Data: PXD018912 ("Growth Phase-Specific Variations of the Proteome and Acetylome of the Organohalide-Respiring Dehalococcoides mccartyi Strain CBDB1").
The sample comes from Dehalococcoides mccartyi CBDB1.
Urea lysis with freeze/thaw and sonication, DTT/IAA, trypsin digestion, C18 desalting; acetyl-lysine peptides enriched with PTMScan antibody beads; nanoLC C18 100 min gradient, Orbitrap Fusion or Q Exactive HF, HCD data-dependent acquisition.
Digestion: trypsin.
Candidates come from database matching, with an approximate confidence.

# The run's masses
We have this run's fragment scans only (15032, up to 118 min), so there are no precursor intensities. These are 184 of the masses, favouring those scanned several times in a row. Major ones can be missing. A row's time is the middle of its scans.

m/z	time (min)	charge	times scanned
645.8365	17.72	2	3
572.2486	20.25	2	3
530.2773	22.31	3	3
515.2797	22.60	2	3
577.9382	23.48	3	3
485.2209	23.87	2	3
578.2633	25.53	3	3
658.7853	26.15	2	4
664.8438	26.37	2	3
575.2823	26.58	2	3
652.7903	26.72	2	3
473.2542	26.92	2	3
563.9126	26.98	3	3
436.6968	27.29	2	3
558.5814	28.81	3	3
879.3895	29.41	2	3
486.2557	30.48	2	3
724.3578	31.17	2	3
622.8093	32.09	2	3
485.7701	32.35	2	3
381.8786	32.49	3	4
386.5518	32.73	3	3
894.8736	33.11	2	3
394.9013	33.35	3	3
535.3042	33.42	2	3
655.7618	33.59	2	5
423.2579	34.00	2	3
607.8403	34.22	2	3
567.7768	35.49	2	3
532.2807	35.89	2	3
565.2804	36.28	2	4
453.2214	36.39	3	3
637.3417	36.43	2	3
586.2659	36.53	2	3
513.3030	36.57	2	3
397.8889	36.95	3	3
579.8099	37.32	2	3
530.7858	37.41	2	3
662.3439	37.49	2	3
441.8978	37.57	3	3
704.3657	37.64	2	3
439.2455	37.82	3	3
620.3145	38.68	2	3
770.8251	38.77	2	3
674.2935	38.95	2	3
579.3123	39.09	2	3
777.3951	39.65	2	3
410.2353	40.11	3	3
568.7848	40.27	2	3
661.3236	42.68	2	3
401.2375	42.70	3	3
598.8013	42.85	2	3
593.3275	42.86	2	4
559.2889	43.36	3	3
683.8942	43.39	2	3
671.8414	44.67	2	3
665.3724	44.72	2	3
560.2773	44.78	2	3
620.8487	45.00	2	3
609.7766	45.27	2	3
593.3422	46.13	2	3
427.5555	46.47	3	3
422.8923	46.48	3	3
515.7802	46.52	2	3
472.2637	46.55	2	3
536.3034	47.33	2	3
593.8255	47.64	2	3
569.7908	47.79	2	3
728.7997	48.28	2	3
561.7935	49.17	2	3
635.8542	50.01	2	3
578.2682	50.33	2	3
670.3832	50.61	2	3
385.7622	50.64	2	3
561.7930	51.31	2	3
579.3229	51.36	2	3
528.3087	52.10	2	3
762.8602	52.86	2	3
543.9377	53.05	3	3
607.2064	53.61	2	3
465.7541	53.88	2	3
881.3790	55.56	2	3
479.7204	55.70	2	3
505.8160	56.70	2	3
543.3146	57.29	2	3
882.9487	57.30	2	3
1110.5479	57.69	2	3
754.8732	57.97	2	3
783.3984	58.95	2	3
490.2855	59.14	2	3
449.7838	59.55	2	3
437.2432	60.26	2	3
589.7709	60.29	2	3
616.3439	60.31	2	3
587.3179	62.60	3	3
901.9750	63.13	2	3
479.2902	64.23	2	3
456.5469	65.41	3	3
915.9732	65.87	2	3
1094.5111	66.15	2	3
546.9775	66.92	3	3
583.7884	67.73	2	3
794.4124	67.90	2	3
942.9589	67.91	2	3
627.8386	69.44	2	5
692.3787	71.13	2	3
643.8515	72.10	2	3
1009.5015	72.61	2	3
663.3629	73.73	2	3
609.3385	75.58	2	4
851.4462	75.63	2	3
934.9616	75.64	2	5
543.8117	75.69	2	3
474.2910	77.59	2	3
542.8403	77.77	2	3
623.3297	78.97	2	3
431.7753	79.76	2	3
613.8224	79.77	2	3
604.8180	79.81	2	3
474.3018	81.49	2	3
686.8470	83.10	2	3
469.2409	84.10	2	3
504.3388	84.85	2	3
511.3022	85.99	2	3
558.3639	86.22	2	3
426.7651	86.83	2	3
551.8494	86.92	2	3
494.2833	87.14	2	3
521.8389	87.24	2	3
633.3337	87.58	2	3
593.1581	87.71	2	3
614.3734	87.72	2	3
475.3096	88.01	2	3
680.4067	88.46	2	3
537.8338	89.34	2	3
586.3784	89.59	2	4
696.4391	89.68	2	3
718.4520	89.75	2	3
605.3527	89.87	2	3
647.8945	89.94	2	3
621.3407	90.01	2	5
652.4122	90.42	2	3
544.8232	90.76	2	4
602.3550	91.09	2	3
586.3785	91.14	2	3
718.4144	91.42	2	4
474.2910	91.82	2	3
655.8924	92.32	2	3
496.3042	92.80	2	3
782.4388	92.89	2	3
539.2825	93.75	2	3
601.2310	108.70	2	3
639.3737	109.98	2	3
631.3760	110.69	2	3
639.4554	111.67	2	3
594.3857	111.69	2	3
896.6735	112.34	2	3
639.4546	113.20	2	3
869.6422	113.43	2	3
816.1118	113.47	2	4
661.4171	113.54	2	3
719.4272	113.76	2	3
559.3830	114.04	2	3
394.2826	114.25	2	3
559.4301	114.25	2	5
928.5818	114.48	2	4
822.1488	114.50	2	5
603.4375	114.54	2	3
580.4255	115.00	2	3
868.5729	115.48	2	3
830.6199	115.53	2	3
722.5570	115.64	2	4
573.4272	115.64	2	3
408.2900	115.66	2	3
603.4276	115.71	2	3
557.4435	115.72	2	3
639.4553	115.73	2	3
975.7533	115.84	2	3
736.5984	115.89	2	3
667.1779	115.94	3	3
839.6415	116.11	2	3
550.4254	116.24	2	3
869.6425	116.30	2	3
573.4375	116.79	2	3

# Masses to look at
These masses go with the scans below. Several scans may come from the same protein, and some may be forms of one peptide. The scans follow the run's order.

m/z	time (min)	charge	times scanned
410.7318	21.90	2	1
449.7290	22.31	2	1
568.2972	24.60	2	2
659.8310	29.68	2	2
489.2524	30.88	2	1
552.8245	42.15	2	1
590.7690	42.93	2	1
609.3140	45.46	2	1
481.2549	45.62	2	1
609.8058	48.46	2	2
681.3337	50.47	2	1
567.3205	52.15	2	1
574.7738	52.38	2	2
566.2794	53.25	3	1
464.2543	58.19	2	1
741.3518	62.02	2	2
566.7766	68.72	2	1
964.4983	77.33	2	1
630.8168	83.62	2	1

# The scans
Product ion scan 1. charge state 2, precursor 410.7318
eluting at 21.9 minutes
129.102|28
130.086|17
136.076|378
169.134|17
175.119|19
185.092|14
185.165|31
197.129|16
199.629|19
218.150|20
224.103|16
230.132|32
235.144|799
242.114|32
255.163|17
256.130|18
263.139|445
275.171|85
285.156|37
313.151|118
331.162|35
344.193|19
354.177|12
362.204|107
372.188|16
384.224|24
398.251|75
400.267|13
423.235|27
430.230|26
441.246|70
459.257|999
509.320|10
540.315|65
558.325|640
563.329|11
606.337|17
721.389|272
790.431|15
What it could be:
1. VYVPSGAK (confident, 99%)
Source protein: Cell division protein FtsZ (ftsZ, A0A916KM83)
Labelled peaks: 218.150 is y2, 275.171 is y3, 230.132 is y5++, 558.325 is y6, 721.389 is y7, 263.139 is b2, 362.204 is b3, 459.257 is b4, 129.102 is y1-H2O, 130.086 is y1-NH3, 540.315 is y6-H2O, 344.193 is b3-H2O, 441.246 is b4-H2O, 235.144 is a2, 169.134 is int(VP-CO), 185.092 is int(PS), 197.129 is int(VP), 224.103 is int(PSG-H2O), 242.114 is int(PSG), 313.151 is int(PSGA), 136.076 is Y immonium

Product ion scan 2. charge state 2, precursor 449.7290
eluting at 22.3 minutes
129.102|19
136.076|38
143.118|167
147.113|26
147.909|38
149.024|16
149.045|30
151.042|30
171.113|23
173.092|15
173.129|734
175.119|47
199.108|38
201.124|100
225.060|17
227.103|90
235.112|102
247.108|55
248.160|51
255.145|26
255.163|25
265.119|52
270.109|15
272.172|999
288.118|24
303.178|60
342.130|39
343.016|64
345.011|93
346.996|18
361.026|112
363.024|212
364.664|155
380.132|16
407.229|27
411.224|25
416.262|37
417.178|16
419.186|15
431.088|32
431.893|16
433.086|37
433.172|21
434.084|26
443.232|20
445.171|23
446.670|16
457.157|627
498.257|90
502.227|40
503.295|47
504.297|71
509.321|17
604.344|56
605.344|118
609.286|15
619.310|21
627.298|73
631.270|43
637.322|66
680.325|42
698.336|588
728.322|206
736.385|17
What it could be:
1. SIAESYTK (fairly confident, 95%)
Source protein: histidine kinase (Dm11a5_0186, A0A142V9J5)
Labelled peaks: 147.113 is y1, 248.160 is y2, 411.224 is y3, 498.257 is y4, 627.298 is y5, 698.336 is y6, 201.124 is b2, 129.102 is y1-H2O, 609.286 is y5-H2O, 680.325 is y6-H2O, 173.129 is a2, 270.109 is int(AES-H2O), 288.118 is int(AES), 136.076 is Y immonium

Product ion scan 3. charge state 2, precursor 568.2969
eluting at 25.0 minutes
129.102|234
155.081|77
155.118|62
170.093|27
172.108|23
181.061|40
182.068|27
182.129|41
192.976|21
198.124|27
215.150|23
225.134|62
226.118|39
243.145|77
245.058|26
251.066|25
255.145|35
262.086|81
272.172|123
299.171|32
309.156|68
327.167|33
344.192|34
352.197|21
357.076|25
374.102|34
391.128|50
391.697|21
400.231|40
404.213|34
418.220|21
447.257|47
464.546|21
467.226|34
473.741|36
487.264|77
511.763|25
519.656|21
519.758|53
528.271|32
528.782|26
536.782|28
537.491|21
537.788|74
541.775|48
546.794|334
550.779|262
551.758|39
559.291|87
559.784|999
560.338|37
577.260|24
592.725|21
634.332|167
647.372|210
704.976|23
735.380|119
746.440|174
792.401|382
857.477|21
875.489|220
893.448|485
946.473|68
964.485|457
What it could be: no reliable match
Some peaks fit a peptide that may have been co-isolated: NM[+15.9949]EVSIQTAK (2+, m/z 568.79): 262.086 is b2, 391.128 is b3, 447.257 is y4, 560.338 is y5, 647.372 is y6, 746.440 is y7, 875.489 is y8

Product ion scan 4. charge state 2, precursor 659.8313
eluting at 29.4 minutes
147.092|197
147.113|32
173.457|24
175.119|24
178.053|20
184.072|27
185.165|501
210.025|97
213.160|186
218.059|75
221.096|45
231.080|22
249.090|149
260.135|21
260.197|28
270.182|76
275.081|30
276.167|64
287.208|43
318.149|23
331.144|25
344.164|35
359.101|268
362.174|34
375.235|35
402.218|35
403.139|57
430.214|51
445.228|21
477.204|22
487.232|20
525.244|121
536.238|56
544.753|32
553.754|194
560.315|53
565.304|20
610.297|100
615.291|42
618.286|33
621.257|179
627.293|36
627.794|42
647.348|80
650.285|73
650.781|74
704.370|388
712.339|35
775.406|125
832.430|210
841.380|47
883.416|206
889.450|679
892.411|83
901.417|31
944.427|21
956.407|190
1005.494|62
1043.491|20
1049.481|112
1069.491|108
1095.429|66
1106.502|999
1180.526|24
What it could be:
1. VIGC[+57.0215]GGAGSNAVTR (confident, 99%)
Source protein: Cell division protein FtsZ (ftsZ, A0A916KM83)
Labelled peaks: 175.119 is y1, 276.167 is y2, 375.235 is y3, 560.315 is y5, 647.348 is y6, 704.370 is y7, 775.406 is y8, 832.430 is y9, 889.450 is y10, 445.228 is y10++, 1049.481 is y11, 525.244 is y11++, 1106.502 is y12, 553.754 is y12++, 610.297 is y13++, 213.160 is b2, 270.182 is b3, 430.214 is b4, 487.232 is b5, 615.291 is b7, 944.427 is b11, 1043.491 is b12, 544.753 is y12-H2O++, 185.165 is a2, 402.218 is a4, 218.059 is int(GC[+57.0215]), 275.081 is int(GC[+57.0215]G), 331.144 is int(IGC[+57.0215])

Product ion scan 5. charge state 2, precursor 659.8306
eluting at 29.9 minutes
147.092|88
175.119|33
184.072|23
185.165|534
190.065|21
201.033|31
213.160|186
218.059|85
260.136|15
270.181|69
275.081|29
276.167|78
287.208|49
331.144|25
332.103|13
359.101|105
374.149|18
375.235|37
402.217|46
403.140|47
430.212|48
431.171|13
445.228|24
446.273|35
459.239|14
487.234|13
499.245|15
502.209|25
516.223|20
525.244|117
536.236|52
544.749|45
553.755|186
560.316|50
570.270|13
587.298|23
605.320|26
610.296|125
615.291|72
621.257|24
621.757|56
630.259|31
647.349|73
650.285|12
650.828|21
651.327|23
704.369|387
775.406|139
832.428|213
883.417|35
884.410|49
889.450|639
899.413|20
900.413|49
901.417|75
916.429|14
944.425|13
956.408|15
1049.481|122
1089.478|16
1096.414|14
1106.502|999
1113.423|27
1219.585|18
The same precursor as scan 4. Recurring here: scan 4's y9, y10, y10++, y11, y11++, y12, y12++ and y13++.
What it could be:
1. VIGC[+57.0215]GGAGSNAVTR (confident, 99%)
Source protein: Cell division protein FtsZ (ftsZ, A0A916KM83)
Labelled peaks: 175.119 is y1, 276.167 is y2, 375.235 is y3, 446.273 is y4, 560.316 is y5, 647.349 is y6, 704.369 is y7, 775.406 is y8, 832.428 is y9, 889.450 is y10, 445.228 is y10++, 1049.481 is y11, 525.244 is y11++, 1106.502 is y12, 553.755 is y12++, 1219.585 is y13, 610.296 is y13++, 213.160 is b2, 270.181 is b3, 430.212 is b4, 487.234 is b5, 615.291 is b7, 944.425 is b11, 1089.478 is y12-NH3, 544.749 is y12-H2O++, 185.165 is a2, 402.217 is a4, 459.239 is a5, 587.298 is a7, 916.429 is a11, 650.828 is precursor-H2O++, 190.065 is int(GC[+57.0215]-CO), 218.059 is int(GC[+57.0215]), 275.081 is int(GC[+57.0215]G), 331.144 is int(IGC[+57.0215]), 332.103 is int(GC[+57.0215]GG), 651.327 is precursor-H2O++ isotope

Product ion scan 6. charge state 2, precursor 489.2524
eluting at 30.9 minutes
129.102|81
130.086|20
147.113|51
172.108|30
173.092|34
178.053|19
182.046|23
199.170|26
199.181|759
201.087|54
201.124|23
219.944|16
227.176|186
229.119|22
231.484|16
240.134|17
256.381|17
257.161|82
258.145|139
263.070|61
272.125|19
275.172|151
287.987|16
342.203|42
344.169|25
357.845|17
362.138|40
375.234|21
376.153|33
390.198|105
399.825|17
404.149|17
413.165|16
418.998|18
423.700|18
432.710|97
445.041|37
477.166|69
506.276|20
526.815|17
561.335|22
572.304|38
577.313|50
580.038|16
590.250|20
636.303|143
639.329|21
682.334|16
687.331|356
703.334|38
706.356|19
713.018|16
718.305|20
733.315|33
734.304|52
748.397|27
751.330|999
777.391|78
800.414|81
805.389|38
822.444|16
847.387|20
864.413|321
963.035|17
What it could be:
1. LLDM[+15.9949]VDQK (confident, 99%)
Source protein: Cell division protein FtsZ (ftsZ, A0A916KM83)
Labelled peaks: 147.113 is y1, 275.172 is y2, 390.198 is y3, 636.303 is y5, 751.330 is y6, 864.413 is y7, 432.710 is y7++, 227.176 is b2, 342.203 is b3, 703.334 is b6, 129.102 is y1-H2O, 130.086 is y1-NH3, 257.161 is y2-H2O, 258.145 is y2-NH3, 572.304 is y5-CH4SO, 687.331 is y6-CH4SO, 733.315 is y6-H2O, 734.304 is y6-NH3, 800.414 is y7-CH4SO, 847.387 is y7-NH3, 423.700 is y7-H2O++, 199.181 is a2, 201.124 is int(LD-CO), 229.119 is int(LD), 263.070 is int(DM[+15.9949]), 362.138 is int(DM[+15.9949]V), 376.153 is int(LDM[+15.9949]), 477.166 is int(DM[+15.9949]VD)

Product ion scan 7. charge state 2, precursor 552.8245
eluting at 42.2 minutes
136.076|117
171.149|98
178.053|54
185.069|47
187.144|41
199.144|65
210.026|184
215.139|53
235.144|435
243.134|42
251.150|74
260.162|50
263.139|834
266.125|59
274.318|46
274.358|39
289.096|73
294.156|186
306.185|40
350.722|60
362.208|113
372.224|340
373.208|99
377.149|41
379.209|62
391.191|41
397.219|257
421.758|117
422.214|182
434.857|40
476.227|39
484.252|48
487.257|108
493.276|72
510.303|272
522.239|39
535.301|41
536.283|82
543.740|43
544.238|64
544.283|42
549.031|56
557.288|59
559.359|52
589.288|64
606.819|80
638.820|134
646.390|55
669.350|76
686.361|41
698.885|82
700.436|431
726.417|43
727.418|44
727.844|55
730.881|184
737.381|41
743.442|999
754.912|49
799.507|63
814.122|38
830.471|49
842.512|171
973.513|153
What it could be:
1. VYVPSGAKIK[+43.0058] (doubtful, 30%)
2. VYVPSGAK[+43.0058]IK (doubtful, 10%)
Source protein: Cell division protein FtsZ (ftsZ, A0A916KM83), if the peptide is right
Labelled peaks (top candidate): 559.359 is y5, 646.390 is y6, 743.442 is y7, 372.224 is y7++, 842.512 is y8, 421.758 is y8++, 263.139 is b2, 362.208 is b3, 726.417 is y7-NH3, 235.144 is a2, 136.076 is Y immonium

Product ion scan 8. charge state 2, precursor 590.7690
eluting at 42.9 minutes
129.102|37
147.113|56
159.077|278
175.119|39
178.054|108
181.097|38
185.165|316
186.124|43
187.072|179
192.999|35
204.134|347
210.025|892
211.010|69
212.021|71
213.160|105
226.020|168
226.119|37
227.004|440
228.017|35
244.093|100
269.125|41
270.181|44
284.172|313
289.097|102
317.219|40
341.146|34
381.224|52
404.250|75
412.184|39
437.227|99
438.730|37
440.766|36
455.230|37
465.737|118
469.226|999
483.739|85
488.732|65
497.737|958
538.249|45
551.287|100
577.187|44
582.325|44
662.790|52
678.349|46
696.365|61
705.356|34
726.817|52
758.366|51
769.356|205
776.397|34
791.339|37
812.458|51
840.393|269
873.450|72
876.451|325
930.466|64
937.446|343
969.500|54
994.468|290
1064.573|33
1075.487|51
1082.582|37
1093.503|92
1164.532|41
What it could be:
1. DAGPAW[+31.9898]M[+15.9949]SIGK (fairly confident, 90%)
Source protein: Cell division protein FtsZ (ftsZ, A0A916KM83)
Labelled peaks: 147.113 is y1, 204.134 is y2, 317.219 is y3, 404.250 is y4, 551.287 is y5, 769.356 is y6, 840.393 is y7, 937.446 is y8, 469.226 is y8++, 994.468 is y9, 497.737 is y9++, 187.072 is b2, 244.093 is b3, 341.146 is b4, 412.184 is b5, 129.102 is y1-H2O, 186.124 is y2-H2O, 705.356 is y6-CH4SO, 776.397 is y7-CH4SO, 873.450 is y8-CH4SO, 437.227 is y8-CH4SO++, 930.466 is y9-CH4SO, 465.737 is y9-CH4SO++, 488.732 is y9-H2O++, 159.077 is a2, 226.119 is int(AGP)

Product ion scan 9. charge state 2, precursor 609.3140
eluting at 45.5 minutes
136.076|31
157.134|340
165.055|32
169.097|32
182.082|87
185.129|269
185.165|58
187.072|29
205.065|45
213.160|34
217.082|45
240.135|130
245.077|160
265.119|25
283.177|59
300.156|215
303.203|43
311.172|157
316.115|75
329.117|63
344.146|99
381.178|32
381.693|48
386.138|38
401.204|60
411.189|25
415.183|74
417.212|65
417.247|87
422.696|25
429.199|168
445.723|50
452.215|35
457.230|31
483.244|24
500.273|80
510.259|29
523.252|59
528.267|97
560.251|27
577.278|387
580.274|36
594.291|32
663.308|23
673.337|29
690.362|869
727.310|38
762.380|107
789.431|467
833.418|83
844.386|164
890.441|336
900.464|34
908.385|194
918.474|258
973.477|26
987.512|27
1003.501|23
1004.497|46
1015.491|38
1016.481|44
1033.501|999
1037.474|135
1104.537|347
What it could be:
1. LADEVLC[+57.0215]NGVK (confident, 99%)
Source protein: Cell division protein FtsZ (ftsZ, A0A916KM83)
Labelled peaks: 303.203 is y3, 417.247 is y4, 577.278 is y5, 690.362 is y6, 789.431 is y7, 918.474 is y8, 1033.501 is y9, 1104.537 is y10, 185.129 is b2, 300.156 is b3, 429.199 is b4, 528.267 is b5, 560.251 is y5-NH3, 673.337 is y6-NH3, 900.464 is y8-H2O, 1015.491 is y9-H2O, 1016.481 is y9-NH3, 411.189 is b4-H2O, 510.259 is b5-H2O, 157.134 is a2, 401.204 is a4, 500.273 is a5, 185.165 is int(VL-CO), 187.072 is int(AD), 213.160 is int(VL), 217.082 is int(DE-CO), 245.077 is int(DE), 316.115 is int(ADE), 344.146 is int(DEV), 415.183 is int(ADEV), 457.230 is int(DEVL)
Probably co-isolated: APAAPGPEAAGM[+15.9949]Y (2+, m/z 609.78): 169.097 is b2, 182.082 is y1, 240.135 is b3, 311.172 is b4, 329.117 is y2, 386.138 is y3, 762.380 is b9, 833.418 is b10, 890.441 is b11, 908.385 is y9, 1037.474 is b12

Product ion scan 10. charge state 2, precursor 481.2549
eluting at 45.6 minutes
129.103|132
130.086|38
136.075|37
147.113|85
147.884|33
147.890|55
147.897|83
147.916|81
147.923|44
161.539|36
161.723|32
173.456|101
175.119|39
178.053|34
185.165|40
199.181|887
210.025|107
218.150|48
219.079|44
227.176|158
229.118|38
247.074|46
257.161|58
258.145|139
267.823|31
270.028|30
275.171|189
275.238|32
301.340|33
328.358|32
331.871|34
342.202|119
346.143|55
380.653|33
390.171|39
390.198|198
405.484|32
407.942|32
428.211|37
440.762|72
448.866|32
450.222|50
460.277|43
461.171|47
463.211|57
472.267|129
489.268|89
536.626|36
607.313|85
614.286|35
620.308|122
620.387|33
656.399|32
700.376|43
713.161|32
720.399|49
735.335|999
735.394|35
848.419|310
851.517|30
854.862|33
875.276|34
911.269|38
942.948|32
Compared with scan 6, the neutral mass is about 16.00 Da lighter. Recurring here: that scan's b2, b3, y1, y2 and y3. Shifted by that mass: that scan's y5 to 620.308, y6 to 735.335, y7 to 848.419.
What it could be:
1. LLDMVDQK (confident, 99%)
Source protein: Cell division protein FtsZ (ftsZ, A0A916KM83)
Labelled peaks: 147.113 is y1, 275.171 is y2, 390.198 is y3, 489.268 is y4, 620.308 is y5, 735.335 is y6, 848.419 is y7, 227.176 is b2, 342.202 is b3, 129.103 is y1-H2O, 130.086 is y1-NH3, 257.161 is y2-H2O, 258.145 is y2-NH3, 199.181 is a2, 219.079 is int(DM-CO), 229.118 is int(LD), 247.074 is int(DM), 346.143 is int(DMV), 461.171 is int(DMVD)

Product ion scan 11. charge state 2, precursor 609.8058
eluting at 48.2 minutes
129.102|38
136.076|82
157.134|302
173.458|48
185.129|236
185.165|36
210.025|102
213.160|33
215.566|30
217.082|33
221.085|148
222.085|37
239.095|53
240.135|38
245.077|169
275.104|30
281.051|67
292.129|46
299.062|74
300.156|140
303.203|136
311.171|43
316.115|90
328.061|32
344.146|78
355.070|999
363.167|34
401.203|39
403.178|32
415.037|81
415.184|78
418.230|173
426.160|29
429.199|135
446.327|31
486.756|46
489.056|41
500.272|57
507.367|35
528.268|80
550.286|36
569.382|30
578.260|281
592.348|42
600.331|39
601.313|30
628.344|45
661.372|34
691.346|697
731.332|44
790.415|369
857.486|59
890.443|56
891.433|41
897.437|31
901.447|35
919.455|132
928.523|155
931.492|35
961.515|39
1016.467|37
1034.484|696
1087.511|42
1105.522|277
Compared with scan 9, the neutral mass is about 0.98 Da heavier. Recurring here: that scan's b2, b3, b4, b5 and y3. Shifted by that mass: scan 9's y4 to 418.230, y5 to 578.260, y6 to 691.346, y7 to 790.415, y8 to 919.455.
What it could be:
1. LADEVLC[+57.0215]N[+0.9840]GVK (confident, 99%)
Source protein: Cell division protein FtsZ (ftsZ, A0A916KM83)
Labelled peaks: 303.203 is y3, 418.230 is y4, 578.260 is y5, 691.346 is y6, 790.415 is y7, 919.455 is y8, 1034.484 is y9, 1105.522 is y10, 185.129 is b2, 300.156 is b3, 429.199 is b4, 528.268 is b5, 129.102 is y1-H2O, 401.203 is y4-NH3, 901.447 is y8-H2O, 1016.467 is y9-H2O, 1087.511 is y10-H2O, 157.134 is a2, 500.272 is a5, 185.165 is int(VL-CO), 213.160 is int(VL), 217.082 is int(DE-CO), 245.077 is int(DE), 316.115 is int(ADE), 344.146 is int(DEV), 415.184 is int(ADEV)

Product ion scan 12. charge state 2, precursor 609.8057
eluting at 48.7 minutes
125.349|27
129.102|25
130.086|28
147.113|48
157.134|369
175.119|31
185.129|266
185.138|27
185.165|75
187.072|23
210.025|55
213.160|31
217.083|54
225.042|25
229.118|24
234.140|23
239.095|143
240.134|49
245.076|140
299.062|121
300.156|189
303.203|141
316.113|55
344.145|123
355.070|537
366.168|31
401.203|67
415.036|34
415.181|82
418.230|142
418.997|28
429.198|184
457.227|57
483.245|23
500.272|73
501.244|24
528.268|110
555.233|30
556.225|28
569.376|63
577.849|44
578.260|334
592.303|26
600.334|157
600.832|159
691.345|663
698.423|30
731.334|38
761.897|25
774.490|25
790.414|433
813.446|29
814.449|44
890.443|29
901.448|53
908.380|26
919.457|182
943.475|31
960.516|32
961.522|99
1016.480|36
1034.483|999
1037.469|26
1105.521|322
The same precursor as scan 11. Recurring here: scan 11's y3, y4, y5, y6, y7, y8, y9 and y10.
What it could be:
1. LADEVLC[+57.0215]N[+0.9840]GVK (confident, 99%)
Source protein: Cell division protein FtsZ (ftsZ, A0A916KM83)
Labelled peaks: 147.113 is y1, 303.203 is y3, 418.230 is y4, 578.260 is y5, 691.345 is y6, 790.414 is y7, 919.457 is y8, 1034.483 is y9, 1105.521 is y10, 185.129 is b2, 300.156 is b3, 429.198 is b4, 528.268 is b5, 129.102 is y1-H2O, 130.086 is y1-NH3, 401.203 is y4-NH3, 901.448 is y8-H2O, 1016.480 is y9-H2O, 157.134 is a2, 500.272 is a5, 185.165 is int(VL-CO), 187.072 is int(AD), 213.160 is int(VL), 217.083 is int(DE-CO), 229.118 is int(EV), 245.076 is int(DE), 316.113 is int(ADE), 344.145 is int(DEV), 415.181 is int(ADEV), 457.227 is int(DEVL)

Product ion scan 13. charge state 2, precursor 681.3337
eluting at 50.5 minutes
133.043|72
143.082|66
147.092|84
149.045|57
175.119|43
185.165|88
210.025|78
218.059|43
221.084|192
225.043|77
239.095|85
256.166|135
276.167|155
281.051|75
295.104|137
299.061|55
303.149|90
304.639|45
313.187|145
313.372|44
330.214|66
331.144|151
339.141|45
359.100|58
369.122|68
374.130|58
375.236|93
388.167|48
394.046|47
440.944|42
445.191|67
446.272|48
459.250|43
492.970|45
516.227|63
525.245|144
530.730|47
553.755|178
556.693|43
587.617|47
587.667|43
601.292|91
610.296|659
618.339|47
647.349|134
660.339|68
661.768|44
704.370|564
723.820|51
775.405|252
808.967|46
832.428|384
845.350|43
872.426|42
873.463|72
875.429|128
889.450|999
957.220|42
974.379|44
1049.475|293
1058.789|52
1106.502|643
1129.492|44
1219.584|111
Compared with scan 4, this peptide measures about 43.00 Da heavier. The peaks in common include scan 4's y8, y9, y10, y11, y11++, y12, y12++ and y13++. Shifted by that mass: that scan's b2 to 256.166, b3 to 313.187.
What it could be:
1. [+43.0058]-VIGC[+57.0215]GGAGSNAVTR (leaning, 80%)
Source protein: Cell division protein FtsZ (ftsZ, A0A916KM83), if the peptide is right
Labelled peaks: 175.119 is y1, 276.167 is y2, 375.236 is y3, 446.272 is y4, 647.349 is y6, 704.370 is y7, 775.405 is y8, 832.428 is y9, 889.450 is y10, 1049.475 is y11, 525.245 is y11++, 1106.502 is y12, 553.755 is y12++, 1219.584 is y13, 610.296 is y13++, 143.082 is b1, 256.166 is b2, 313.187 is b3, 872.426 is y10-NH3, 601.292 is y13-H2O++, 218.059 is int(GC[+57.0215]), 331.144 is int(IGC[+57.0215]), 388.167 is int(IGC[+57.0215]G), 133.043 is C(cam) immonium

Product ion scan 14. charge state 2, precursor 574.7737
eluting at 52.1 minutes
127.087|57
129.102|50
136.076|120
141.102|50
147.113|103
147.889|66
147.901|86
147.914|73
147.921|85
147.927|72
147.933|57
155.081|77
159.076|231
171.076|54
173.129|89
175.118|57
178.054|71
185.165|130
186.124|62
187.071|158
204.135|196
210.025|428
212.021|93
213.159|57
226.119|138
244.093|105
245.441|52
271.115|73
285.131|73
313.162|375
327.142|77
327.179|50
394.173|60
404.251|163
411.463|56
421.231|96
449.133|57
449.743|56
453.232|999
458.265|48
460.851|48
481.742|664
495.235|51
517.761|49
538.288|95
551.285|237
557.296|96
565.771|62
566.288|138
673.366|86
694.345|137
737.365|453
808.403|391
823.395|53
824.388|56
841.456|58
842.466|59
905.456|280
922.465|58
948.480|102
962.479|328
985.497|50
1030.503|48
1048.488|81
Compared with scan 8, the neutral mass is about 31.99 Da lighter. The peaks in common include scan 8's b2, b3, y1, y2, y4 and y5. Shifted by that mass, divided by the ion's charge: that scan's y6 to 737.365, y7 to 808.403, y8 to 905.456, y8++ to 453.232, y9 to 962.479.
What it could be:
1. DAGPAWM[+15.9949]SIGK (confident, 99%)
Source protein: Cell division protein FtsZ (ftsZ, A0A916KM83)
Labelled peaks: 147.113 is y1, 204.135 is y2, 404.251 is y4, 551.285 is y5, 737.365 is y6, 808.403 is y7, 905.456 is y8, 453.232 is y8++, 962.479 is y9, 481.742 is y9++, 187.071 is b2, 244.093 is b3, 129.102 is y1-H2O, 186.124 is y2-H2O, 673.366 is y6-CH4SO, 841.456 is y8-CH4SO, 421.231 is y8-CH4SO++, 449.743 is y9-CH4SO++, 394.173 is b5-H2O, 159.076 is a2, 565.771 is precursor-H2O++, 127.087 is int(GP-CO), 155.081 is int(GP), 226.119 is int(AGP), 842.466 is y8-CH4SO isotope

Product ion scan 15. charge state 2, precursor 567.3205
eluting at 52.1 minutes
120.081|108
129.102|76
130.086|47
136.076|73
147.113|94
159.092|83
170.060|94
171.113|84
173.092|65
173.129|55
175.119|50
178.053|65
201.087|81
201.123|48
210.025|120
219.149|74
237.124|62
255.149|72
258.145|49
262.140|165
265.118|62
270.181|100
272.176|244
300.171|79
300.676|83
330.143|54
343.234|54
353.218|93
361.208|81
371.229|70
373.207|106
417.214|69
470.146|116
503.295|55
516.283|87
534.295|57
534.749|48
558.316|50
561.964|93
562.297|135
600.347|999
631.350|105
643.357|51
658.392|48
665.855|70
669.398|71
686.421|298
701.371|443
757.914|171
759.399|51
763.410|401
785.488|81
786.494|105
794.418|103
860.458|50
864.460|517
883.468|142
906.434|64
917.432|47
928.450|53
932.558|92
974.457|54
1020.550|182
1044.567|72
What it could be:
1. LGVTYPTINR (confident, 99%)
Source protein: HTH cro/C1-type domain-containing protein (cbdbB7, A0A916KLH4)
Labelled peaks: 175.119 is y1, 503.295 is y4, 600.347 is y5, 300.676 is y5++, 763.410 is y6, 864.460 is y7, 1020.550 is y9, 171.113 is b2, 270.181 is b3, 371.229 is b4, 534.295 is b5, 631.350 is b6, 373.207 is y6-H2O++, 353.218 is b4-H2O, 516.283 is b5-H2O, 343.234 is a4, 558.316 is precursor-H2O++, 173.129 is int(VT-CO), 201.123 is int(VT), 237.124 is int(TY-CO), 258.145 is int(GVT), 265.118 is int(TY), 136.076 is Y immonium

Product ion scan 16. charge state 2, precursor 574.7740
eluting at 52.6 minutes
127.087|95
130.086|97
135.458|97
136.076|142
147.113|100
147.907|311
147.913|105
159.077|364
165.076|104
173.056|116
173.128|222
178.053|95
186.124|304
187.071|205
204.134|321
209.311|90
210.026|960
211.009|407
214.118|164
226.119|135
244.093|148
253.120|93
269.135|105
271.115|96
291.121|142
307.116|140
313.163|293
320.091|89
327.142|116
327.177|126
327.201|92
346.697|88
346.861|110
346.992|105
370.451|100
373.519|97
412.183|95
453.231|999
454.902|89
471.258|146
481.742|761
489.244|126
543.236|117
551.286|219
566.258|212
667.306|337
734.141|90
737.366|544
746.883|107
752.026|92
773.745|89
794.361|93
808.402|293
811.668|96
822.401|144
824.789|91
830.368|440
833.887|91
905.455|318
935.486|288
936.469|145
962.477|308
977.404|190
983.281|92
Same precursor as scan 14. Shared peaks include that scan's y2, y5, y6, y7, y8, y8++, y9 and y9++.
What it could be:
1. DAGPAWM[+15.9949]SIGK (confident, 99%)
Source protein: Cell division protein FtsZ (ftsZ, A0A916KM83)
Labelled peaks: 147.113 is y1, 204.134 is y2, 551.286 is y5, 737.366 is y6, 808.402 is y7, 905.455 is y8, 453.231 is y8++, 962.477 is y9, 481.742 is y9++, 187.071 is b2, 244.093 is b3, 412.183 is b5, 130.086 is y1-NH3, 186.124 is y2-H2O, 159.077 is a2, 566.258 is precursor-NH3++, 226.119 is int(AGP)

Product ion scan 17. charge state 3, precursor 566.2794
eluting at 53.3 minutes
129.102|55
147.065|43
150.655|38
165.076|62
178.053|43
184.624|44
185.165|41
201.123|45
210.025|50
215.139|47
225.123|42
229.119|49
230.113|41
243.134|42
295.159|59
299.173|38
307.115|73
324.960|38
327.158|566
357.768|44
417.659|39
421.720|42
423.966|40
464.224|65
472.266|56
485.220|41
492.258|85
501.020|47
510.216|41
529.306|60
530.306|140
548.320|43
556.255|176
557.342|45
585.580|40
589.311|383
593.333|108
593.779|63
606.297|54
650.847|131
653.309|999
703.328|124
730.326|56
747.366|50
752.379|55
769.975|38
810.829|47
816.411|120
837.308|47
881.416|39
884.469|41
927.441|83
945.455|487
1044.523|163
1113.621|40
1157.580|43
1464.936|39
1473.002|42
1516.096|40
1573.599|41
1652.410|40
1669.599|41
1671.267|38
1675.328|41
What it could be:
1. SKTQEELEVPSFM[+15.9949]R (fairly confident, 90%)
Source protein: Cell division protein FtsZ (ftsZ, A0A916KM83)
Labelled peaks: 556.255 is y4, 653.309 is y5, 327.158 is y5++, 752.379 is y6, 881.416 is y7, 703.328 is b6, 816.411 is b7, 945.455 is b8, 1044.523 is b9, 492.258 is y4-CH4SO, 589.311 is y5-CH4SO, 295.159 is y5-CH4SO++, 299.173 is b3-H2O, 927.441 is b8-H2O, 464.224 is b8-H2O++, 606.297 is b11-NH3++, 201.123 is int(EV-CO), 215.139 is int(EL-CO), 225.123 is int(EL-H2O), 229.119 is int(EV), 230.113 is int(TQ), 243.134 is int(EL)

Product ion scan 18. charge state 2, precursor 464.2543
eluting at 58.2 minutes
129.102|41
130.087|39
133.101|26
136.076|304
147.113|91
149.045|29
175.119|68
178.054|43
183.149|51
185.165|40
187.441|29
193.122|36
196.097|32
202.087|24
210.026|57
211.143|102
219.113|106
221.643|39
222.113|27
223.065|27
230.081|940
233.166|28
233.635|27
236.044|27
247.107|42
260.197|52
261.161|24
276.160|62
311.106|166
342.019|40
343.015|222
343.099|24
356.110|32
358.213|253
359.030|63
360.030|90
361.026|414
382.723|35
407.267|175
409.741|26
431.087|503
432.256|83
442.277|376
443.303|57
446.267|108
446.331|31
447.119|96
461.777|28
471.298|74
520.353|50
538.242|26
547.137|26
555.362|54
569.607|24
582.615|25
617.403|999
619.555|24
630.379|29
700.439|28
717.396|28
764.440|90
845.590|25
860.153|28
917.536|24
What it could be:
1. YM[+15.9949]PIFLK (confident, 99%)
Source protein: histidine kinase (Dm11a5_0186, A0A142V9J5)
Labelled peaks: 147.113 is y1, 260.197 is y2, 407.267 is y3, 520.353 is y4, 617.403 is y5, 764.440 is y6, 382.723 is y6++, 311.106 is b2, 129.102 is y1-H2O, 130.087 is y1-NH3, 700.439 is y6-CH4SO, 247.107 is b2-CH4SO, 717.396 is b6-CH4SO, 432.256 is precursor-CH4SO++, 358.213 is int(PIF), 471.298 is int(PIFL), 136.076 is Y immonium

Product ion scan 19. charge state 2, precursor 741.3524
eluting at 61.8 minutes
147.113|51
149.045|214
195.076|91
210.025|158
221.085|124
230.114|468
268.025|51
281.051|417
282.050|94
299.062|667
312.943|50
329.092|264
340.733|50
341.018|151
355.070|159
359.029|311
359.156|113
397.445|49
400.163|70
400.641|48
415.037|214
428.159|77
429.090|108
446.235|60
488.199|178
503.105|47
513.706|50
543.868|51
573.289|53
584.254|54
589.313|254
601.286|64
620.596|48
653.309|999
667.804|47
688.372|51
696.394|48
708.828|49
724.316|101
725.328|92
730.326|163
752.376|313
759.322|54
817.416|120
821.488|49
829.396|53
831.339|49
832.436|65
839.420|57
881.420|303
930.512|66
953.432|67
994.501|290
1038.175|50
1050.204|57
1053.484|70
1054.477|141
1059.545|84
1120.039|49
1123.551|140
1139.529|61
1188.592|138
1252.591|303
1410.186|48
Compared with scan 17, this peptide measures about 215.13 Da lighter. Recurring here: scan 17's y5, y6 and y7. Moved by the same mass: that scan's b6 to 488.199 (b4 here), b7 to 601.286 (b5 here), b8 to 730.326 (b6 here), b9 to 829.396 (b7 here).
What it could be:
1. TQEELEVPSFM[+15.9949]R (confident, 99%)
Source protein: Cell division protein FtsZ (ftsZ, A0A916KM83)
Labelled peaks: 653.309 is y5, 752.376 is y6, 881.420 is y7, 994.501 is y8, 1123.551 is y9, 1252.591 is y10, 230.114 is b2, 359.156 is b3, 488.199 is b4, 601.286 is b5, 730.326 is b6, 829.396 is b7, 589.313 is y5-CH4SO, 817.416 is y7-CH4SO, 930.512 is y8-CH4SO, 1059.545 is y9-CH4SO, 1188.592 is y10-CH4SO, 584.254 is b5-NH3, 573.289 is a5

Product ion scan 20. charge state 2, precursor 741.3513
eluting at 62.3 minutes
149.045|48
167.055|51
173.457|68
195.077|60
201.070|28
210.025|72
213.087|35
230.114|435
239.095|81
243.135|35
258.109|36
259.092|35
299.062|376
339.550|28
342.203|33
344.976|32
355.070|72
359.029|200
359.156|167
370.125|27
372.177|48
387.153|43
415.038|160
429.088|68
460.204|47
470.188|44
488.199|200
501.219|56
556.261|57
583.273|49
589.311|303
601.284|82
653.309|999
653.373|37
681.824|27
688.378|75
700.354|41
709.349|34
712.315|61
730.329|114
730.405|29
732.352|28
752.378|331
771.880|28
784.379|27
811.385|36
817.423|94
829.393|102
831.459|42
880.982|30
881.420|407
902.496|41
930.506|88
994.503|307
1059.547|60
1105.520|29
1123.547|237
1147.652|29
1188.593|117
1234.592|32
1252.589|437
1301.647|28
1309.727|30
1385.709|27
Same precursor as scan 19. The peaks in common include that scan's b6, b7, y5, y6, y7, y8, y9 and y10.
What it could be:
1. TQEELEVPSFM[+15.9949]R (confident, 99%)
Source protein: Cell division protein FtsZ (ftsZ, A0A916KM83)
Labelled peaks: 556.261 is y4, 653.309 is y5, 752.378 is y6, 881.420 is y7, 994.503 is y8, 1123.547 is y9, 1252.589 is y10, 230.114 is b2, 359.156 is b3, 488.199 is b4, 601.284 is b5, 730.329 is b6, 829.393 is b7, 589.311 is y5-CH4SO, 688.378 is y6-CH4SO, 817.423 is y7-CH4SO, 930.506 is y8-CH4SO, 1059.547 is y9-CH4SO, 1188.593 is y10-CH4SO, 681.824 is y11-H2O++, 213.087 is b2-NH3, 470.188 is b4-H2O, 583.273 is b5-H2O, 712.315 is b6-H2O, 811.385 is b7-H2O, 460.204 is a4, 709.349 is precursor-CH4SO++, 732.352 is precursor-H2O++, 243.135 is int(EL), 258.109 is int(QE), 259.092 is int(EE), 342.203 is int(LEV), 372.177 is int(EEL), 387.153 is int(QEE), 501.219 is int(EELE)

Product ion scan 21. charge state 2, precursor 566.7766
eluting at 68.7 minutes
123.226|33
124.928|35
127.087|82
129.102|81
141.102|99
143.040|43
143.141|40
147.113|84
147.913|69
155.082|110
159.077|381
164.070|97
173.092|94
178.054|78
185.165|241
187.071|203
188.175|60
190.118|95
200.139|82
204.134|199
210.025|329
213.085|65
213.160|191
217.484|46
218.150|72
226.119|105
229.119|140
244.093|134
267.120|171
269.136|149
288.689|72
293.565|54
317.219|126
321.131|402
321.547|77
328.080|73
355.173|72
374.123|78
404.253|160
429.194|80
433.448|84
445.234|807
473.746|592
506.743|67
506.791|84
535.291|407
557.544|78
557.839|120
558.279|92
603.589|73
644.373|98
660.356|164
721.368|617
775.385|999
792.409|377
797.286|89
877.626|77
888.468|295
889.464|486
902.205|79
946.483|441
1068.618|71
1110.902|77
Compared with scan 14, this peptide measures about 15.99 Da lighter. Recurring here: scan 14's b2, b3, y1, y2 and y4. Shifted by that mass, divided by the ion's charge: that scan's y5 to 535.291, y6 to 721.368, y7 to 792.409, y8 to 889.464, y8++ to 445.234.
What it could be:
1. DAGPAWMSIGK (confident, 99%)
Source protein: Cell division protein FtsZ (ftsZ, A0A916KM83)
Labelled peaks: 147.113 is y1, 204.134 is y2, 317.219 is y3, 404.253 is y4, 535.291 is y5, 721.368 is y6, 792.409 is y7, 889.464 is y8, 445.234 is y8++, 946.483 is y9, 473.746 is y9++, 187.071 is b2, 244.093 is b3, 129.102 is y1-H2O, 775.385 is y7-NH3, 159.077 is a2, 127.087 is int(GP-CO), 155.082 is int(GP), 226.119 is int(AGP)

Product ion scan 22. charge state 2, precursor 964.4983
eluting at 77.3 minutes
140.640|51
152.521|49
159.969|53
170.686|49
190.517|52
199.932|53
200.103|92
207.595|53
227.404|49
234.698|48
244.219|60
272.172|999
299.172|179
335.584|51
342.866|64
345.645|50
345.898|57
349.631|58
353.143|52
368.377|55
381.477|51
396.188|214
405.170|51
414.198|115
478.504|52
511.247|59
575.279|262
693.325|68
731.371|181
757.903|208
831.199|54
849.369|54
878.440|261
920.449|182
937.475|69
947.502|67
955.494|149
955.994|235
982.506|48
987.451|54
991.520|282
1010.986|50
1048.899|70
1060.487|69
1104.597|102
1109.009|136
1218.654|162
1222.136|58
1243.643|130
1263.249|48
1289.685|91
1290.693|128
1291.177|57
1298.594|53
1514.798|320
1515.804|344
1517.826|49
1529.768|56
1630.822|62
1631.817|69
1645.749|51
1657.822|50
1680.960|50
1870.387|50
What it could be:
1. QAVDPQANIIFGVSTDPR (confident, 99%)
Source protein: Cell division protein FtsZ (ftsZ, A0A916KM83)
Labelled peaks: 272.172 is y2, 575.279 is y5, 731.371 is y7, 878.440 is y8, 991.520 is y9, 1104.597 is y10, 1218.654 is y11, 1289.685 is y12, 1514.798 is y14, 757.903 is y14++, 200.103 is b2, 299.172 is b3, 414.198 is b4, 511.247 is b5, 937.475 is b9, 396.188 is b4-H2O, 693.325 is b7-NH3, 920.449 is b9-NH3, 955.494 is precursor-H2O++, 955.994 is precursor-H2O++ isotope, 1290.693 is y12 isotope, 1515.804 is y14 isotope

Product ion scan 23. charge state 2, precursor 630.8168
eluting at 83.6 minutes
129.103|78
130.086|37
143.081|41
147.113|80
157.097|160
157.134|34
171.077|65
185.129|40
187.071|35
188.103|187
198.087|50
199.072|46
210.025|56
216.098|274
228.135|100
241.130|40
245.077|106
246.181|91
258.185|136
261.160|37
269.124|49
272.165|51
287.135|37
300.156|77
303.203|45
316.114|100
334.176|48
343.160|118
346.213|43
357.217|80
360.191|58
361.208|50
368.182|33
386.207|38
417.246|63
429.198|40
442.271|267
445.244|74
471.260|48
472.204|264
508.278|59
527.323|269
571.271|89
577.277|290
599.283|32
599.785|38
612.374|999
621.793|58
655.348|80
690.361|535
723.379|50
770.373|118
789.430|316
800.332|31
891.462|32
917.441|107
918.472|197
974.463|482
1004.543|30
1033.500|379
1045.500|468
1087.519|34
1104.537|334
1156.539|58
Against scan 9, this peptide measures about 43.01 Da heavier. Shared peaks include scan 9's y3, y4, y5, y6, y7, y8, y9 and y10. Moved by the same mass: that scan's b2 to 228.135, b3 to 343.160, b4 to 472.204, b5 to 571.271.
What it could be:
1. [+43.0058]-LADEVLC[+57.0215]NGVK (fairly confident, 85%)
Source protein: Cell division protein FtsZ (ftsZ, A0A916KM83)
Labelled peaks: 147.113 is y1, 246.181 is y2, 303.203 is y3, 417.246 is y4, 577.277 is y5, 690.361 is y6, 789.430 is y7, 918.472 is y8, 1033.500 is y9, 1104.537 is y10, 157.097 is b1, 228.135 is b2, 343.160 is b3, 472.204 is b4, 571.271 is b5, 130.086 is y1-NH3, 1087.519 is y10-NH3, 129.103 is a1, 316.114 is int(ADE)

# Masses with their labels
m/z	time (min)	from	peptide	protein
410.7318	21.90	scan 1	VYVPSGAK	ftsZ
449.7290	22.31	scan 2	SIAESYTK	histidine kinase (A0A142V9J5)
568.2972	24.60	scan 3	no label	-
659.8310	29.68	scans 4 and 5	VIGC[+57.0215]GGAGSNAVTR	ftsZ
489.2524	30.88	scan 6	LLDM[+15.9949]VDQK	ftsZ
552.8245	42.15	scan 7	VYVPSGAKIK[+43.0058] (only a guess)	ftsZ, if the peptide is right
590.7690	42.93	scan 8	DAGPAW[+31.9898]M[+15.9949]SIGK	ftsZ
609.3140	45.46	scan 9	LADEVLC[+57.0215]NGVK	ftsZ
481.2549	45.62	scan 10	LLDMVDQK	ftsZ
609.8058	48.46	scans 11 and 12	LADEVLC[+57.0215]N[+0.9840]GVK	ftsZ
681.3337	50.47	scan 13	[+43.0058]-VIGC[+57.0215]GGAGSNAVTR (uncertain)	ftsZ, if the peptide is right
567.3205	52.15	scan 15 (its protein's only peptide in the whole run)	LGVTYPTINR	cbdbB7 (rests on one peptide)
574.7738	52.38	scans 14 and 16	DAGPAWM[+15.9949]SIGK	ftsZ
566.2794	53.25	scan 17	SKTQEELEVPSFM[+15.9949]R	ftsZ
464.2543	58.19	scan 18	YM[+15.9949]PIFLK	histidine kinase (A0A142V9J5)
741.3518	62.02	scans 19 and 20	TQEELEVPSFM[+15.9949]R	ftsZ
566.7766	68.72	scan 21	DAGPAWMSIGK	ftsZ
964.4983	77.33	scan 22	QAVDPQANIIFGVSTDPR	ftsZ
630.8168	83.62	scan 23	[+43.0058]-LADEVLC[+57.0215]NGVK	ftsZ

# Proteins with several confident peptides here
- Scans 1, 4, 5, 6, 8, 9, 10, 11, 12, 14, 16, 17, 19, 20, 21, 22 and 23: 8 peptides of Cell division protein FtsZ (ftsZ, A0A916KM83). These scans cover residues 5-12, 15-28, 168-175, 184-194, 219-229, 283-300 and 338-351 of its 376 residues. Scans 7 and 13 may belong here too.
- Scans 2 and 18: 2 peptides of histidine kinase (Dm11a5_0186, A0A142V9J5). These scans cover residues 336-343 and 445-451 of its 597 residues.